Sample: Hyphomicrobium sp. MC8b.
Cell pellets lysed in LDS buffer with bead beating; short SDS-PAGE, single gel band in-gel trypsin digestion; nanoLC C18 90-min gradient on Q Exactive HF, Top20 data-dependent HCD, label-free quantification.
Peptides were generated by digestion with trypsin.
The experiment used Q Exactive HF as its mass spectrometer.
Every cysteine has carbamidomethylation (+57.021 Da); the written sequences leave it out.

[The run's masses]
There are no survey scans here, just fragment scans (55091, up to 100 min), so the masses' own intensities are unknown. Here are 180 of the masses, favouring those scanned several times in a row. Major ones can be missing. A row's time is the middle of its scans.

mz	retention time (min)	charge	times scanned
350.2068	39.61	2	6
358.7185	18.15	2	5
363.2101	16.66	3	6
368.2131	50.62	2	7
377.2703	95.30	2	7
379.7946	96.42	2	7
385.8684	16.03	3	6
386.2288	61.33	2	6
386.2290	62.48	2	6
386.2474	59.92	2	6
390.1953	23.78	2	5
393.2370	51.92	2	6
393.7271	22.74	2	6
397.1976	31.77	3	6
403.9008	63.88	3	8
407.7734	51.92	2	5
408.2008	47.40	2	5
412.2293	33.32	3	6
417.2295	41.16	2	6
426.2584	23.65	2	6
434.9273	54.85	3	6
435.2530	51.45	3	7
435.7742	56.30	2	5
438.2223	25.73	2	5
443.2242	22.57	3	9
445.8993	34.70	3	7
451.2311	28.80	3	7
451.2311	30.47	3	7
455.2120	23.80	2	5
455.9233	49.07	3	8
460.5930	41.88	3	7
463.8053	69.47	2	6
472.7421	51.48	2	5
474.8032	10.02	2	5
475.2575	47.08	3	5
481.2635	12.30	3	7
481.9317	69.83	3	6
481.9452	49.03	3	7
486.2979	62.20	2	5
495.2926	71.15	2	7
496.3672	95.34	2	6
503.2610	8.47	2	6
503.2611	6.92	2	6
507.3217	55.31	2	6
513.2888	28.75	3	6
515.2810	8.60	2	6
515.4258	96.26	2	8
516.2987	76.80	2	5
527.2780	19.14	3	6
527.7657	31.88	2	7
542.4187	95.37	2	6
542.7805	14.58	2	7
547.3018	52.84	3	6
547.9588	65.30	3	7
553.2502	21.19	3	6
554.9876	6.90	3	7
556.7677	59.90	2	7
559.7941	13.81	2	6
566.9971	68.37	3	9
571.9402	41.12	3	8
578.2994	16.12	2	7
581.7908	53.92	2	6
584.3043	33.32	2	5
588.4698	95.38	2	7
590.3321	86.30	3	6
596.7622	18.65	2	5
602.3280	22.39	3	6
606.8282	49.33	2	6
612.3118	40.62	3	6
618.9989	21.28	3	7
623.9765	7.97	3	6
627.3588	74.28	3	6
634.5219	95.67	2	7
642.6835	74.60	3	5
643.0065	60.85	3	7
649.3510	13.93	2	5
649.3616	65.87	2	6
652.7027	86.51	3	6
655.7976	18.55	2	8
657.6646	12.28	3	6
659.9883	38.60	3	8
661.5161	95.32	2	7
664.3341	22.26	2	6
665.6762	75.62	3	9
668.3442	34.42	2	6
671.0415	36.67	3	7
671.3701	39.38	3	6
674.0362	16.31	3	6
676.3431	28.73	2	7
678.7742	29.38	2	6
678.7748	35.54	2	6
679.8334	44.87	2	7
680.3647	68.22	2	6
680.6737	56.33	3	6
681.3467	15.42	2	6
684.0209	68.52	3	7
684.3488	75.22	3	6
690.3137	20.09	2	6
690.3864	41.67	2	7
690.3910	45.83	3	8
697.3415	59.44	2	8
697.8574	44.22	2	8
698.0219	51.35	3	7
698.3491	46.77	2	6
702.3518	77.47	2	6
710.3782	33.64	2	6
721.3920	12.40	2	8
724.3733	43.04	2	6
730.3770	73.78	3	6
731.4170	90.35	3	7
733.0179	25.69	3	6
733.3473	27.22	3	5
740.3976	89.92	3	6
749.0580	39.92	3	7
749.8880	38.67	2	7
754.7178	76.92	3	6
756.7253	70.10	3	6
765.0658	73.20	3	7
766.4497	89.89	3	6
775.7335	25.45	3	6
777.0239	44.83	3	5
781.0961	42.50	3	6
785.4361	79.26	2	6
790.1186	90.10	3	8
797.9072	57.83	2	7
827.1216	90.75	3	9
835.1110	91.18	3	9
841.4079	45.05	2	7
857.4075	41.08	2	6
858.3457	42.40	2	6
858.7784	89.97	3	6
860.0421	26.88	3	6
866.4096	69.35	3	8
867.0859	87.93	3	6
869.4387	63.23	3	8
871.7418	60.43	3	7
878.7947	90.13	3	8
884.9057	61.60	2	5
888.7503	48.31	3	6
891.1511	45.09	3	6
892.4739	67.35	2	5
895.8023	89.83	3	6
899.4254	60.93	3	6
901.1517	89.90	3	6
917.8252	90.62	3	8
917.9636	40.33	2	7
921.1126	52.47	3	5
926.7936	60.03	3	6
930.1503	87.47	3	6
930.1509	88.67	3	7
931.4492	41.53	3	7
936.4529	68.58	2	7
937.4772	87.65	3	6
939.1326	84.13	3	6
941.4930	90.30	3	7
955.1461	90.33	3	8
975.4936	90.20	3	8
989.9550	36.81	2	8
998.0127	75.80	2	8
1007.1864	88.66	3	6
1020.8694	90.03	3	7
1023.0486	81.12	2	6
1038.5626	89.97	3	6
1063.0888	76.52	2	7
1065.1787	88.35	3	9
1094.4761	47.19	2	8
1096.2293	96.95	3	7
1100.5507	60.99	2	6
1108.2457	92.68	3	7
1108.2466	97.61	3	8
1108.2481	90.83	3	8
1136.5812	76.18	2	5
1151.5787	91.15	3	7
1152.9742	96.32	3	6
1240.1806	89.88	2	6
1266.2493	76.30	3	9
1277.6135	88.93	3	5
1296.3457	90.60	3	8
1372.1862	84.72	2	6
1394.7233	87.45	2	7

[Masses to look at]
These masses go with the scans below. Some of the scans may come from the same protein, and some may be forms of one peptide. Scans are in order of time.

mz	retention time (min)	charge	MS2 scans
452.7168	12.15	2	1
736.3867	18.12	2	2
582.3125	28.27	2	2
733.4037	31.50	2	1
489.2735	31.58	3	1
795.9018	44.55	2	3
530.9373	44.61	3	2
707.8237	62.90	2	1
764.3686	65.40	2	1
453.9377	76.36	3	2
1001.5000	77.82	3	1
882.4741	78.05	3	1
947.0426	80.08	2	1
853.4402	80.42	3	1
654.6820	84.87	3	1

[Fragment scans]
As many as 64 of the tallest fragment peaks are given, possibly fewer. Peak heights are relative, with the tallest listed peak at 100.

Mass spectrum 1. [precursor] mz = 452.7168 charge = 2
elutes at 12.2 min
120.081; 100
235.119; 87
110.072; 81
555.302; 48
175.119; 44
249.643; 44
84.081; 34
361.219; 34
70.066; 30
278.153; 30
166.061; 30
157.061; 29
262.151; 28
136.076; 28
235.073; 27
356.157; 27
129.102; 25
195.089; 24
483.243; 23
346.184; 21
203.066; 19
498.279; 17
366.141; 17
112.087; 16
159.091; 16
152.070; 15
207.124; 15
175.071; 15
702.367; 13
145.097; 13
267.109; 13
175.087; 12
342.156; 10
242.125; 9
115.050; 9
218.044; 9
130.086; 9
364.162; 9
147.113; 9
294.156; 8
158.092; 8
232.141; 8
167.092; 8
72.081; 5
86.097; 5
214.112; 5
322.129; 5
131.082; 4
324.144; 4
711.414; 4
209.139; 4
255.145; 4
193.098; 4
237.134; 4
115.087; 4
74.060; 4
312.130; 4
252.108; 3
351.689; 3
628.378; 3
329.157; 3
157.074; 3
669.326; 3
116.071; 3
Proposed peptide: SDFGHVSR, 0.99
Peak assignments: immonium V = 72.081, immonium H = 110.072, immonium R-NH3 = 112.087, immonium F = 120.081, y1-NH3 = 158.092, int. GH-CO = 167.092, a2 = 175.071, y1 = 175.119, int. GH = 195.089, b2 = 203.066, int. HV-CO = 209.139, int. HV = 237.134, y4^2 = 249.643, y2 = 262.151, y5^2 = 278.153, int. GHV = 294.156, int. FGH = 342.156, y6^2 = 351.689, y3 = 361.219, y4 = 498.279, y5 = 555.302, y6 = 702.367

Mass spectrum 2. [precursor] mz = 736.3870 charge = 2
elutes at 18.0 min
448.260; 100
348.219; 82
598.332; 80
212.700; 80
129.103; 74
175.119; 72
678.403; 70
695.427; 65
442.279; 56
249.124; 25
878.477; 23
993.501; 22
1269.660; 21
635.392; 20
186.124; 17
Proposed peptide: none found

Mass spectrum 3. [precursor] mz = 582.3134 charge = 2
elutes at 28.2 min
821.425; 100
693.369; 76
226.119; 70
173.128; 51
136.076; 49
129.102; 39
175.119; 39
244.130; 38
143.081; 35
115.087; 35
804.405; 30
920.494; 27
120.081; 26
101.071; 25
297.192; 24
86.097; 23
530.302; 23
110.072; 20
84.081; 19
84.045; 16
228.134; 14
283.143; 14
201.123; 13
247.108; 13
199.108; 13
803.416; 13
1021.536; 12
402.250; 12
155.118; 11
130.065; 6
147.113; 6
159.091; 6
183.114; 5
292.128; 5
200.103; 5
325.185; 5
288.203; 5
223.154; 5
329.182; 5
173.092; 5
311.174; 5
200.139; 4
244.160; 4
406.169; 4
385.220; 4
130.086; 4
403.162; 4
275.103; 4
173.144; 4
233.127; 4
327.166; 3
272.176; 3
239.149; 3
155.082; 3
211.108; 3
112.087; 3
Proposed peptide: AATVQYQNIR, 0.99
Peak assignments: immonium Q-NH3 = 84.045, immonium L/I = 86.097, immonium Q = 101.071, immonium R-NH3 = 112.087, a2 = 115.087, immonium Y = 136.076, b2 = 143.081, int. AT-H2O = 155.082, int. AT = 173.092, int. TV-CO = 173.128, y1 = 175.119, int. TV-H2O = 183.114, int. VQ-CO = 200.139, int. TV = 201.123, b3-H2O = 226.119, int. VQ = 228.134, b3 = 244.130, y2 = 288.203, int. QY = 292.128, b4-H2O = 325.185, int. TVQ = 329.182, y3-NH3 = 385.220, y3 = 402.250, int. YQN = 406.169, y4 = 530.302, y5 = 693.369, y6-NH3 = 804.405, y6 = 821.425, y7 = 920.494, y8 = 1021.536

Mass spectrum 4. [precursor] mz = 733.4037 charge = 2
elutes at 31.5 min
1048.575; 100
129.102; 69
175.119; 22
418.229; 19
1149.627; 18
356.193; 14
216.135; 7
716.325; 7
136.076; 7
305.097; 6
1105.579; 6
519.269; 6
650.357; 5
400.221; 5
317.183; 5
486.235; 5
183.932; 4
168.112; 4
Proposed peptide: TSKTPTSLYLAQR, 0.90
Peak assignments: immonium Y = 136.076, y1 = 175.119, int. SK = 216.135, b3 = 317.183, b4-H2O = 400.221, b4 = 418.229, y5 = 650.357, y9 = 1048.575, y10 = 1149.627

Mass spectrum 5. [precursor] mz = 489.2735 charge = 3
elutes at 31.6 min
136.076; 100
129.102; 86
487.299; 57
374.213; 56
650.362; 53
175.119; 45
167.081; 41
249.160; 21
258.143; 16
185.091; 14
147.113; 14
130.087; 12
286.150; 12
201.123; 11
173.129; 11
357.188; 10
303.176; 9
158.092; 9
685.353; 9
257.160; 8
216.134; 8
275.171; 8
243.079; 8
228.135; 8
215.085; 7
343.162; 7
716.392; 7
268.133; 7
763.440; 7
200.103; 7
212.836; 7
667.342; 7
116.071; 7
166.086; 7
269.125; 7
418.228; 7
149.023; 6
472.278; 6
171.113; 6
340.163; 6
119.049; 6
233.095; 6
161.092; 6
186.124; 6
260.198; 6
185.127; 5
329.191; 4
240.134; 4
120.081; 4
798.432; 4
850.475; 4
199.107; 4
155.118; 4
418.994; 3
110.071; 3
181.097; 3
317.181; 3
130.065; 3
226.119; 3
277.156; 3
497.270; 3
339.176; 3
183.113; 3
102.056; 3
Same neutral mass as scan 4, in a different charge state and at about the same time. Recurring here: scan 4's b3, b4, y1 and y5.
Proposed peptide: TSKTPTSLYLAQR, 0.99
Peak assignments: immonium Y = 136.076, y1-NH3 = 158.092, a2 = 161.092, int. TP-CO = 171.113, int. SL-CO = 173.129, y1 = 175.119, int. TP-H2O = 181.097, int. SL-H2O = 183.113, int. LA = 185.127, int. TP = 199.107, int. AQ = 200.103, int. SL = 201.123, int. SK = 216.134, int. LY-CO = 249.160, b5^2 = 258.143, int. LY = 277.156, y2-NH3 = 286.150, y2 = 303.176, b3 = 317.181, y3-NH3 = 357.188, y3 = 374.213, b4 = 418.228, y4 = 487.299, b5-H2O = 497.270, y5 = 650.362, b7-H2O = 685.353, y6 = 763.440, b8-H2O = 798.432, y7 = 850.475

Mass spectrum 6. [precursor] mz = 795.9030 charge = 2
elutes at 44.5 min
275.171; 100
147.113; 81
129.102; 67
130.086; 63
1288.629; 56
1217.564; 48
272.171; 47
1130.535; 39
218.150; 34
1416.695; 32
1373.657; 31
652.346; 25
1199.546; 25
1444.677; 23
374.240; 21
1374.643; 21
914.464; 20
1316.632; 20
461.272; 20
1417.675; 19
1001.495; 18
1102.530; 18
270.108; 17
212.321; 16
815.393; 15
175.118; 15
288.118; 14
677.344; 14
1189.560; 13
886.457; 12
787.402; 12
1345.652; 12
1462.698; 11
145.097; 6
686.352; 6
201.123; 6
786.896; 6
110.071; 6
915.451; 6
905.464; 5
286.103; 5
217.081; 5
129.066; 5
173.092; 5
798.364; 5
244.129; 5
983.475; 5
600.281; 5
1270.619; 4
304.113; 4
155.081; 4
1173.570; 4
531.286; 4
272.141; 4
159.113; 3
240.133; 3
Proposed peptide: ATDLEREVSESVGAK, 0.99
Peak assignments: int. GA = 129.066, y1-H2O = 129.102, y1-NH3 = 130.086, a2 = 145.097, y1 = 147.113, b2-H2O = 155.081, b2 = 173.092, y2-NH3 = 201.123, int. TD = 217.081, y2 = 218.150, int. SVG = 244.129, b3-H2O = 270.108, y3 = 275.171, int. SES-H2O = 286.103, b3 = 288.118, int. SES = 304.113, y4 = 374.240, y5 = 461.272, y10^2 = 531.286, b11-H2O^2 = 600.281, y12^2 = 652.346, y7 = 677.344, b6 = 686.352, parent-H2O^2 = 786.896, b7-NH3 = 798.364, b7 = 815.393, a8 = 886.457, y9 = 905.464, b8 = 914.464, b9-H2O = 983.475, b9 = 1001.495, a10 = 1102.530, b10 = 1130.535, y11-NH3 = 1173.570, b11-H2O = 1199.546, b11 = 1217.564, a12 = 1288.629, b12 = 1316.632, a13 = 1345.652, b13 = 1373.657, a14 = 1416.695, b14 = 1444.677

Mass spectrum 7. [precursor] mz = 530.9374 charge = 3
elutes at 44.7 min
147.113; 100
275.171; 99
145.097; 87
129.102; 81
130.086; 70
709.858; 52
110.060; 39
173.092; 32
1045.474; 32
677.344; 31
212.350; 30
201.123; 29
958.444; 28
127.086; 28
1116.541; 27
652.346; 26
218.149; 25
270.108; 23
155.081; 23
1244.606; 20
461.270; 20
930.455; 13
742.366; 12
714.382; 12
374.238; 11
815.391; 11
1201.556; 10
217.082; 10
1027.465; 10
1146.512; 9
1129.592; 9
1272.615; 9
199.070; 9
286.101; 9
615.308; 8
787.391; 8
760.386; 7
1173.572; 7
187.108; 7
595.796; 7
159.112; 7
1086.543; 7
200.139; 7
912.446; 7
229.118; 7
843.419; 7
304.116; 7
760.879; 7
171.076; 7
The same neutral mass as scan 6, in a different charge state and at about the same time. Shared peaks include that scan's b7, y1, y2, y3, y4, y5, y7 and y12^2.
Proposed peptide: ATDLEREVSESVGAK, 0.99
Peak assignments: y1-H2O = 129.102, y1-NH3 = 130.086, a2 = 145.097, y1 = 147.113, b2-H2O = 155.081, int. VS-CO = 159.112, b2 = 173.092, int. VS = 187.108, int. TD-H2O = 199.070, y2-H2O = 200.139, y2-NH3 = 201.123, int. TD = 217.082, y2 = 218.149, int. DL = 229.118, b3-H2O = 270.108, y3 = 275.171, int. SES-H2O = 286.101, int. SES = 304.116, y4 = 374.238, y5 = 461.270, y11^2 = 595.796, y12^2 = 652.346, y7 = 677.344, y13^2 = 709.858, y14^2 = 760.386, a7 = 787.391, b7 = 815.391, y11-NH3 = 1173.572

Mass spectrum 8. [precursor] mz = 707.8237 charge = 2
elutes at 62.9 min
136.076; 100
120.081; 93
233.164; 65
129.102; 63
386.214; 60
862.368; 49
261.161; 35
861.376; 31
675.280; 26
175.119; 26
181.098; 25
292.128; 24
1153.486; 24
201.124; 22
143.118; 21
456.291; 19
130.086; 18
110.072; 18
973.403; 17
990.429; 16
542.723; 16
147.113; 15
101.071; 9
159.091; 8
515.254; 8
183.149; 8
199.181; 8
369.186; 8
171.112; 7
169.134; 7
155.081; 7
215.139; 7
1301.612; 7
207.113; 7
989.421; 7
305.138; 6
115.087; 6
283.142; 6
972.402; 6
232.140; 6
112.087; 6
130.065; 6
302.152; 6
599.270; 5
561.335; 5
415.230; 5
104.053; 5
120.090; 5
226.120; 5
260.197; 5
Proposed peptide: LFYEWCEPGGR picked at isotope +1, 0.90
Peak assignments: immonium R-NH3 = 112.087, immonium F = 120.081, immonium Y = 136.076, int. PG = 155.081, immonium W = 159.091, y1 = 175.119, y2 = 232.140, a2 = 233.164, b2 = 261.161, y4-NH3 = 369.186, y4 = 386.214, y5 = 515.254, y6 = 675.280, y7 = 861.376, y8-H2O = 972.402, y8-H2O 13C = 973.403, y8 = 990.429, y9 = 1153.486

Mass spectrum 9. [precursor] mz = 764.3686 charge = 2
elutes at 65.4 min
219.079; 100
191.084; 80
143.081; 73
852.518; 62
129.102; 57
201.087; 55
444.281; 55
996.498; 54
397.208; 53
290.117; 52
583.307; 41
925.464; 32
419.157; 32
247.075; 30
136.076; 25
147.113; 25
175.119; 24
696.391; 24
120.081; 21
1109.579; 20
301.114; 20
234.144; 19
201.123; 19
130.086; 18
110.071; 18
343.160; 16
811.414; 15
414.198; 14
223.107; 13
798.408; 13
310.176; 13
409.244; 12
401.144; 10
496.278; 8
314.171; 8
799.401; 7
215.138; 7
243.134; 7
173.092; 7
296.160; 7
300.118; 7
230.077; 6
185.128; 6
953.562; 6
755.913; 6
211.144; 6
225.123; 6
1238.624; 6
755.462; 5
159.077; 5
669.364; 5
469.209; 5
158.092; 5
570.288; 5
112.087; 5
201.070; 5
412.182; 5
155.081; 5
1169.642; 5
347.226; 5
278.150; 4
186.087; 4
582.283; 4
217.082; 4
Proposed peptide: SMAEIANDISVSYK, 0.99
Peak assignments: y1-H2O = 129.102, y1-NH3 = 130.086, immonium Y = 136.076, y1 = 147.113, int. AN-CO = 158.092, int. AE-CO = 173.092, int. IA = 185.128, int. AN = 186.087, a2 = 191.084, b2-H2O = 201.070, int. AE = 201.087, int. IS = 201.123, int. EI-CO = 215.138, b2 = 219.079, int. EI-H2O = 225.123, int. ND = 230.077, int. EI = 243.134, b3 = 290.117, int. AEI-H2O = 296.160, int. AND = 301.114, y2 = 310.176, int. AEI = 314.171, int. NDI = 343.160, y3 = 397.208, b4-H2O = 401.144, int. IAND = 414.198, b4 = 419.157, y4 = 496.278, y5 = 583.307, y6 = 696.391, y7 = 811.414, y8 = 925.464, y9 = 996.498, y10 = 1109.579, y11 = 1238.624

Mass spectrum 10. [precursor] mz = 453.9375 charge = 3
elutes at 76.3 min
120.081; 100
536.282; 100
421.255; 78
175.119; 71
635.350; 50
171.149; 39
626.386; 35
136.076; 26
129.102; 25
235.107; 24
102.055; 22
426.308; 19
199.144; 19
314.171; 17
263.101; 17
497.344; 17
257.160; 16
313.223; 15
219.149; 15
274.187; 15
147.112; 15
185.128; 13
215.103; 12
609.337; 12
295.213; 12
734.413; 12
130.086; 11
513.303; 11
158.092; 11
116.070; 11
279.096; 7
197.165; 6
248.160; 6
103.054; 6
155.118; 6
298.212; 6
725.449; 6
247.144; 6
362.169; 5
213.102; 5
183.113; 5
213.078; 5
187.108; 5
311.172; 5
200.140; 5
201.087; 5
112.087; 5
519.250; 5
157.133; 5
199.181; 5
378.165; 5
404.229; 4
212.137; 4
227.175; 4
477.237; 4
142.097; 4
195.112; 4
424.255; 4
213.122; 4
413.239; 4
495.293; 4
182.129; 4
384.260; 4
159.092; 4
Proposed peptide: KAILAEVVDFVR, 0.99
Peak assignments: immonium E = 102.055, immonium R-NH3 = 112.087, immonium F = 120.081, int. AI-CO = 157.133, y1-NH3 = 158.092, int. VV-CO = 171.149, y1 = 175.119, b2-H2O = 182.129, b2-NH3 = 183.113, int. AI = 185.128, int. VD-CO = 187.108, int. VV = 199.144, int. IL-CO = 199.181, b2 = 200.140, int. AE = 201.087, int. VD = 215.103, int. FV-CO = 219.149, int. IL = 227.175, int. DF-CO = 235.107, int. FV = 247.144, y2-NH3 = 257.160, int. DF = 263.101, y2 = 274.187, b3-H2O = 295.213, int. AIL = 298.212, b3 = 313.223, int. LAE = 314.171, int. VDF = 362.169, y3-NH3 = 404.229, int. LAEV = 413.239, y3 = 421.255, b4 = 426.308, b5 = 497.344, y4-NH3 = 519.250, y4 = 536.282, b6 = 626.386, y5 = 635.350, b7 = 725.449, y6 = 734.413

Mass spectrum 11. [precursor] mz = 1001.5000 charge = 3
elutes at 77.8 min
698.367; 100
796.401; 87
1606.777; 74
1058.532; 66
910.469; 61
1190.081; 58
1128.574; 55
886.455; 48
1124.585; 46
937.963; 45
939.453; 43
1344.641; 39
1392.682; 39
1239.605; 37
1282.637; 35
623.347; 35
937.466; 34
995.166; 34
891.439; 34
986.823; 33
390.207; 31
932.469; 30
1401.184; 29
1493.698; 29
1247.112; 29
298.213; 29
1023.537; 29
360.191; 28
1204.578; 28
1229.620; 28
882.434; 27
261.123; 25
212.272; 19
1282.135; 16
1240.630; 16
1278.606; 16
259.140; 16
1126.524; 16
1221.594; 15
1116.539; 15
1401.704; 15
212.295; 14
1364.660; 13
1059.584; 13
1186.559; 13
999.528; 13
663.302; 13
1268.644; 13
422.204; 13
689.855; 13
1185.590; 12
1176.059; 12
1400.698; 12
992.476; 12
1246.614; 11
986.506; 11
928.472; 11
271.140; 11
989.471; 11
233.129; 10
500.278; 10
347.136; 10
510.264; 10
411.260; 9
Proposed peptide: AILMADRDLETYVDRDTISAEIAYTR picked at isotope +1, 0.99
Peak assignments: y2-NH3 = 259.140, b3 = 298.213, y3-NH3 = 422.204, b9^2 = 500.278, y4 = 510.264, y5 = 623.347, y12-NH3^2 = 689.855, y12^2 = 698.367, y14-H2O^2 = 796.401, b8 = 886.455, y8 = 910.469, y16-H2O^2 = 928.472, y16^2 = 937.466, y16^2 13C = 937.963, b16^2 = 939.453, parent-H2O^3 = 995.166, b9 = 999.528, y9 = 1023.537, y18^2 = 1058.532, b20-H2O^2 = 1116.539, y10 = 1124.585, b10 = 1128.574, y20-NH3^2 = 1185.590, b21^2 = 1190.081, y11-H2O = 1221.594, b11 = 1229.620, y11 = 1239.605, b22^2 = 1246.614, b22^2 13C = 1247.112, y22-NH3^2 = 1278.606, b23^2 = 1282.135, b23^2 13C = 1282.637, b12 = 1392.682, y24-NH3^2 = 1400.698, y13-NH3 = 1493.698, b14 = 1606.777

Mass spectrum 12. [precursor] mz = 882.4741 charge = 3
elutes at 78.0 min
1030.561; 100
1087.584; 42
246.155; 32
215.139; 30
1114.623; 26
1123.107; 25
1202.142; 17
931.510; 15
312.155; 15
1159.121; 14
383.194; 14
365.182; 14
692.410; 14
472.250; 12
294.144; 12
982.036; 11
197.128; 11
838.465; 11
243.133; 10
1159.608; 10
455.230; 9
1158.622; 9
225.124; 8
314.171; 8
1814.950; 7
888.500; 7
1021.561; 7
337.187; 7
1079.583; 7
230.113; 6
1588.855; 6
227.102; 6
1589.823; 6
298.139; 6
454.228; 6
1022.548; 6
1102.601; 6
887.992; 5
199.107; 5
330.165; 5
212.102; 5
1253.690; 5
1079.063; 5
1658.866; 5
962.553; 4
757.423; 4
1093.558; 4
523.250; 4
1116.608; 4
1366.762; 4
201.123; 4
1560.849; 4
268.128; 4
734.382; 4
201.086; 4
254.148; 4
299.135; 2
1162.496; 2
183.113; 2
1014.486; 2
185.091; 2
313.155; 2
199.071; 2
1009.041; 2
Proposed peptide: ELSAANPTSVYEIRPVALYVPEAR, 0.99
Peak assignments: int. LS-H2O = 183.113, int. PV = 197.128, int. PT = 199.107, int. EA = 201.086, int. LS = 201.123, int. NP = 212.102, a2 = 215.139, b2-H2O = 225.124, int. PE = 227.102, int. SAA = 230.113, b2 = 243.133, y2 = 246.155, int. PEA = 298.139, b3-H2O = 312.155, b3 = 330.165, b4-H2O = 383.194, b5-H2O = 454.228, y4 = 472.250, y12^2 = 692.410, y6 = 734.382, y14^2 = 838.465, y15^2 = 887.992, y15^2 13C = 888.500, y16^2 = 931.510, y17^2 = 982.036, y18-H2O^2 = 1021.561, y18^2 = 1030.561, b20-NH3^2 = 1079.063, b20^2 = 1087.584, y10 = 1114.623, y20^2 = 1123.107, y21^2 = 1158.622, y21^2 13C = 1159.121, y22^2 = 1202.142, y11-NH3 = 1253.690

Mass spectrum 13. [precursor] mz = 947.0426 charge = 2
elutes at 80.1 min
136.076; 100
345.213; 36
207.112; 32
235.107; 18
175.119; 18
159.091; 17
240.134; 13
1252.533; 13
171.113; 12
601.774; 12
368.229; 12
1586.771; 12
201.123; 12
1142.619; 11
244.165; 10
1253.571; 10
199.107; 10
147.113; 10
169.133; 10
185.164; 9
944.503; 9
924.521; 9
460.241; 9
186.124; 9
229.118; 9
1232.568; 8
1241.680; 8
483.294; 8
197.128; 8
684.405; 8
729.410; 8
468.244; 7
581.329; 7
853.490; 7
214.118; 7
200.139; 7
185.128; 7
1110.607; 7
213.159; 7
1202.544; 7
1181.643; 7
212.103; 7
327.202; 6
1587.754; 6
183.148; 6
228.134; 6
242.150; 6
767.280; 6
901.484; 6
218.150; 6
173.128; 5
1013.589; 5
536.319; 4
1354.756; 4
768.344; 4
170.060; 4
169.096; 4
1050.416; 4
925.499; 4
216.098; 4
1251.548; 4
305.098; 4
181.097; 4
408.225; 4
Proposed peptide: no confident match

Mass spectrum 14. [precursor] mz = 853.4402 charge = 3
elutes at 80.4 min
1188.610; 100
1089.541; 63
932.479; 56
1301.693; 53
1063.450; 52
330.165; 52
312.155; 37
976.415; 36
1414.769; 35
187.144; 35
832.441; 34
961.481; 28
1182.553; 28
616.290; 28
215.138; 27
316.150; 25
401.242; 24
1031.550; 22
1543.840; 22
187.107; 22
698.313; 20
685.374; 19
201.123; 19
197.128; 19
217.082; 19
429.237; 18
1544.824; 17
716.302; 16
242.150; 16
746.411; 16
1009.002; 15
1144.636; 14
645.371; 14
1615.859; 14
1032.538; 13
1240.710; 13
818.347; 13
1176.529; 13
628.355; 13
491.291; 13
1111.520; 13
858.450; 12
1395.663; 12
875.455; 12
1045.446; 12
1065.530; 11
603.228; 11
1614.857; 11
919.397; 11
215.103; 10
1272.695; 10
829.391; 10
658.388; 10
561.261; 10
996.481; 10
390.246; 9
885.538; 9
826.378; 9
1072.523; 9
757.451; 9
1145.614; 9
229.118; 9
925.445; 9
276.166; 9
Proposed peptide: ITDVLDADTAELIVQEFGHTSKR, 0.99
Peak assignments: int. DV-CO = 187.107, a2 = 187.144, b2-H2O = 197.128, int. LD-CO = 201.123, int. DV = 215.103, b2 = 215.138, int. TD = 217.082, int. LD = 229.118, b3-H2O = 312.155, int. TDV = 316.150, b3 = 330.165, y3 = 390.246, a4 = 401.242, b4 = 429.237, y4 = 491.291, y5 = 628.355, y6 = 685.374, y7 = 832.441, y15^2 = 858.450, y8 = 961.481, y18^2 = 1009.002, y9-NH3 = 1072.523, y9 = 1089.541, y10 = 1188.610, y11 = 1301.693, y12 = 1414.769, y14 = 1614.857, y14 13C = 1615.859

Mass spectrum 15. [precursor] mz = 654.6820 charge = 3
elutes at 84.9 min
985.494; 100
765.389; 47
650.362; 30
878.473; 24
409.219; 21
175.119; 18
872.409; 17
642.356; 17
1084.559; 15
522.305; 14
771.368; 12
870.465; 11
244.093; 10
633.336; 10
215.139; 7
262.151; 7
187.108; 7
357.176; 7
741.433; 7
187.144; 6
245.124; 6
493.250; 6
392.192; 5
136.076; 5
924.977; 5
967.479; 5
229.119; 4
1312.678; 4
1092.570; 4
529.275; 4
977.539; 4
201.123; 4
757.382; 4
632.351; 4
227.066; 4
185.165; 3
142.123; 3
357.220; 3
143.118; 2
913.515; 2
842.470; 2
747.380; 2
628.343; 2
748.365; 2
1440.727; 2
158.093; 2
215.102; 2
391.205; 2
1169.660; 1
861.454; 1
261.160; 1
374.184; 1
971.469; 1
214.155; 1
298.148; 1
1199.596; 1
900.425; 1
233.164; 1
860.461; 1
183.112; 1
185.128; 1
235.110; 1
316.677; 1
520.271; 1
Proposed peptide: ITGRVDVEDVLDQIFSR, 0.99
Peak assignments: y1-NH3 = 158.093, y1 = 175.119, int. VD-CO = 187.108, a2 = 187.144, int. VE-CO = 201.123, int. VD = 215.102, b2 = 215.139, int. VE = 229.119, int. IF-CO = 233.164, int. FS = 235.110, int. DQ = 244.093, y2-NH3 = 245.124, int. IF = 261.160, y2 = 262.151, y5-H2O^2 = 316.677, int. LDQ = 357.176, y3-H2O = 391.205, y3-NH3 = 392.192, y3 = 409.219, b9^2 = 493.250, y4 = 522.305, y5-H2O = 632.351, y5-NH3 = 633.336, b6 = 642.356, y5 = 650.362, y6-H2O = 747.380, y6-NH3 = 748.365, y6 = 765.389, a8 = 842.470, y7-H2O = 860.461, y7-NH3 = 861.454, b8 = 870.465, y7 = 878.473, y16^2 = 924.977, b9-H2O = 967.479, y8 = 977.539, b9 = 985.494, b10 = 1084.559, y9 = 1092.570, b12 = 1312.678, b13 = 1440.727

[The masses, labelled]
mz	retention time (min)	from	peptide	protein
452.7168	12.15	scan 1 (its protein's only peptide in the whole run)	SDFGHVSR	Pimeloyl-ACP methyl ester carboxylesterase (A0A1I7N1N2) (rests on one peptide)
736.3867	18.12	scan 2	unassigned	-
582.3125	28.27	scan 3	AATVQYQNIR	a variant or close relative of Putative pyruvate, phosphate dikinase regulatory protein (A0A1I7NSM1)
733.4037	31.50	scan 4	TSKTPTSLYLAQR	Putative pyruvate, phosphate dikinase regulatory protein (A0A1I7NSM1)
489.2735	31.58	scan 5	TSKTPTSLYLAQR	Putative pyruvate, phosphate dikinase regulatory protein (A0A1I7NSM1)
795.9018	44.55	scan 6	ATDLEREVSESVGAK	-
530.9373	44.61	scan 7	ATDLEREVSESVGAK	-
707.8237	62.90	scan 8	LFYEWCEPGGR picked at isotope +1	-
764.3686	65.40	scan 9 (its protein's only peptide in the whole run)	SMAEIANDISVSYK	DNA-binding response regulator, NarL/FixJ family, contains REC and HTH domains (A0A1I7NR03) (rests on one peptide)
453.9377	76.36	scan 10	KAILAEVVDFVR	-
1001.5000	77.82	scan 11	AILMADRDLETYVDRDTISAEIAYTR picked at isotope +1	Putative pyruvate, phosphate dikinase regulatory protein (A0A1I7NSM1)
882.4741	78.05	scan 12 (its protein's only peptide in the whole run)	ELSAANPTSVYEIRPVALYVPEAR	YCII-related domain-containing protein (N0B4Y2) (rests on one peptide)
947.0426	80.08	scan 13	unassigned	-
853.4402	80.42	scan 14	ITDVLDADTAELIVQEFGHTSKR	-
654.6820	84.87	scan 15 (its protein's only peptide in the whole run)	ITGRVDVEDVLDQIFSR	mnmE (rests on one peptide)

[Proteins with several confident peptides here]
- Scans 3, 4, 5 and 11: 3 peptides of Putative pyruvate, phosphate dikinase regulatory protein (SAMN04488557_3250, A0A1I7NSM1, Hyphomicrobium facile) or of its close relatives.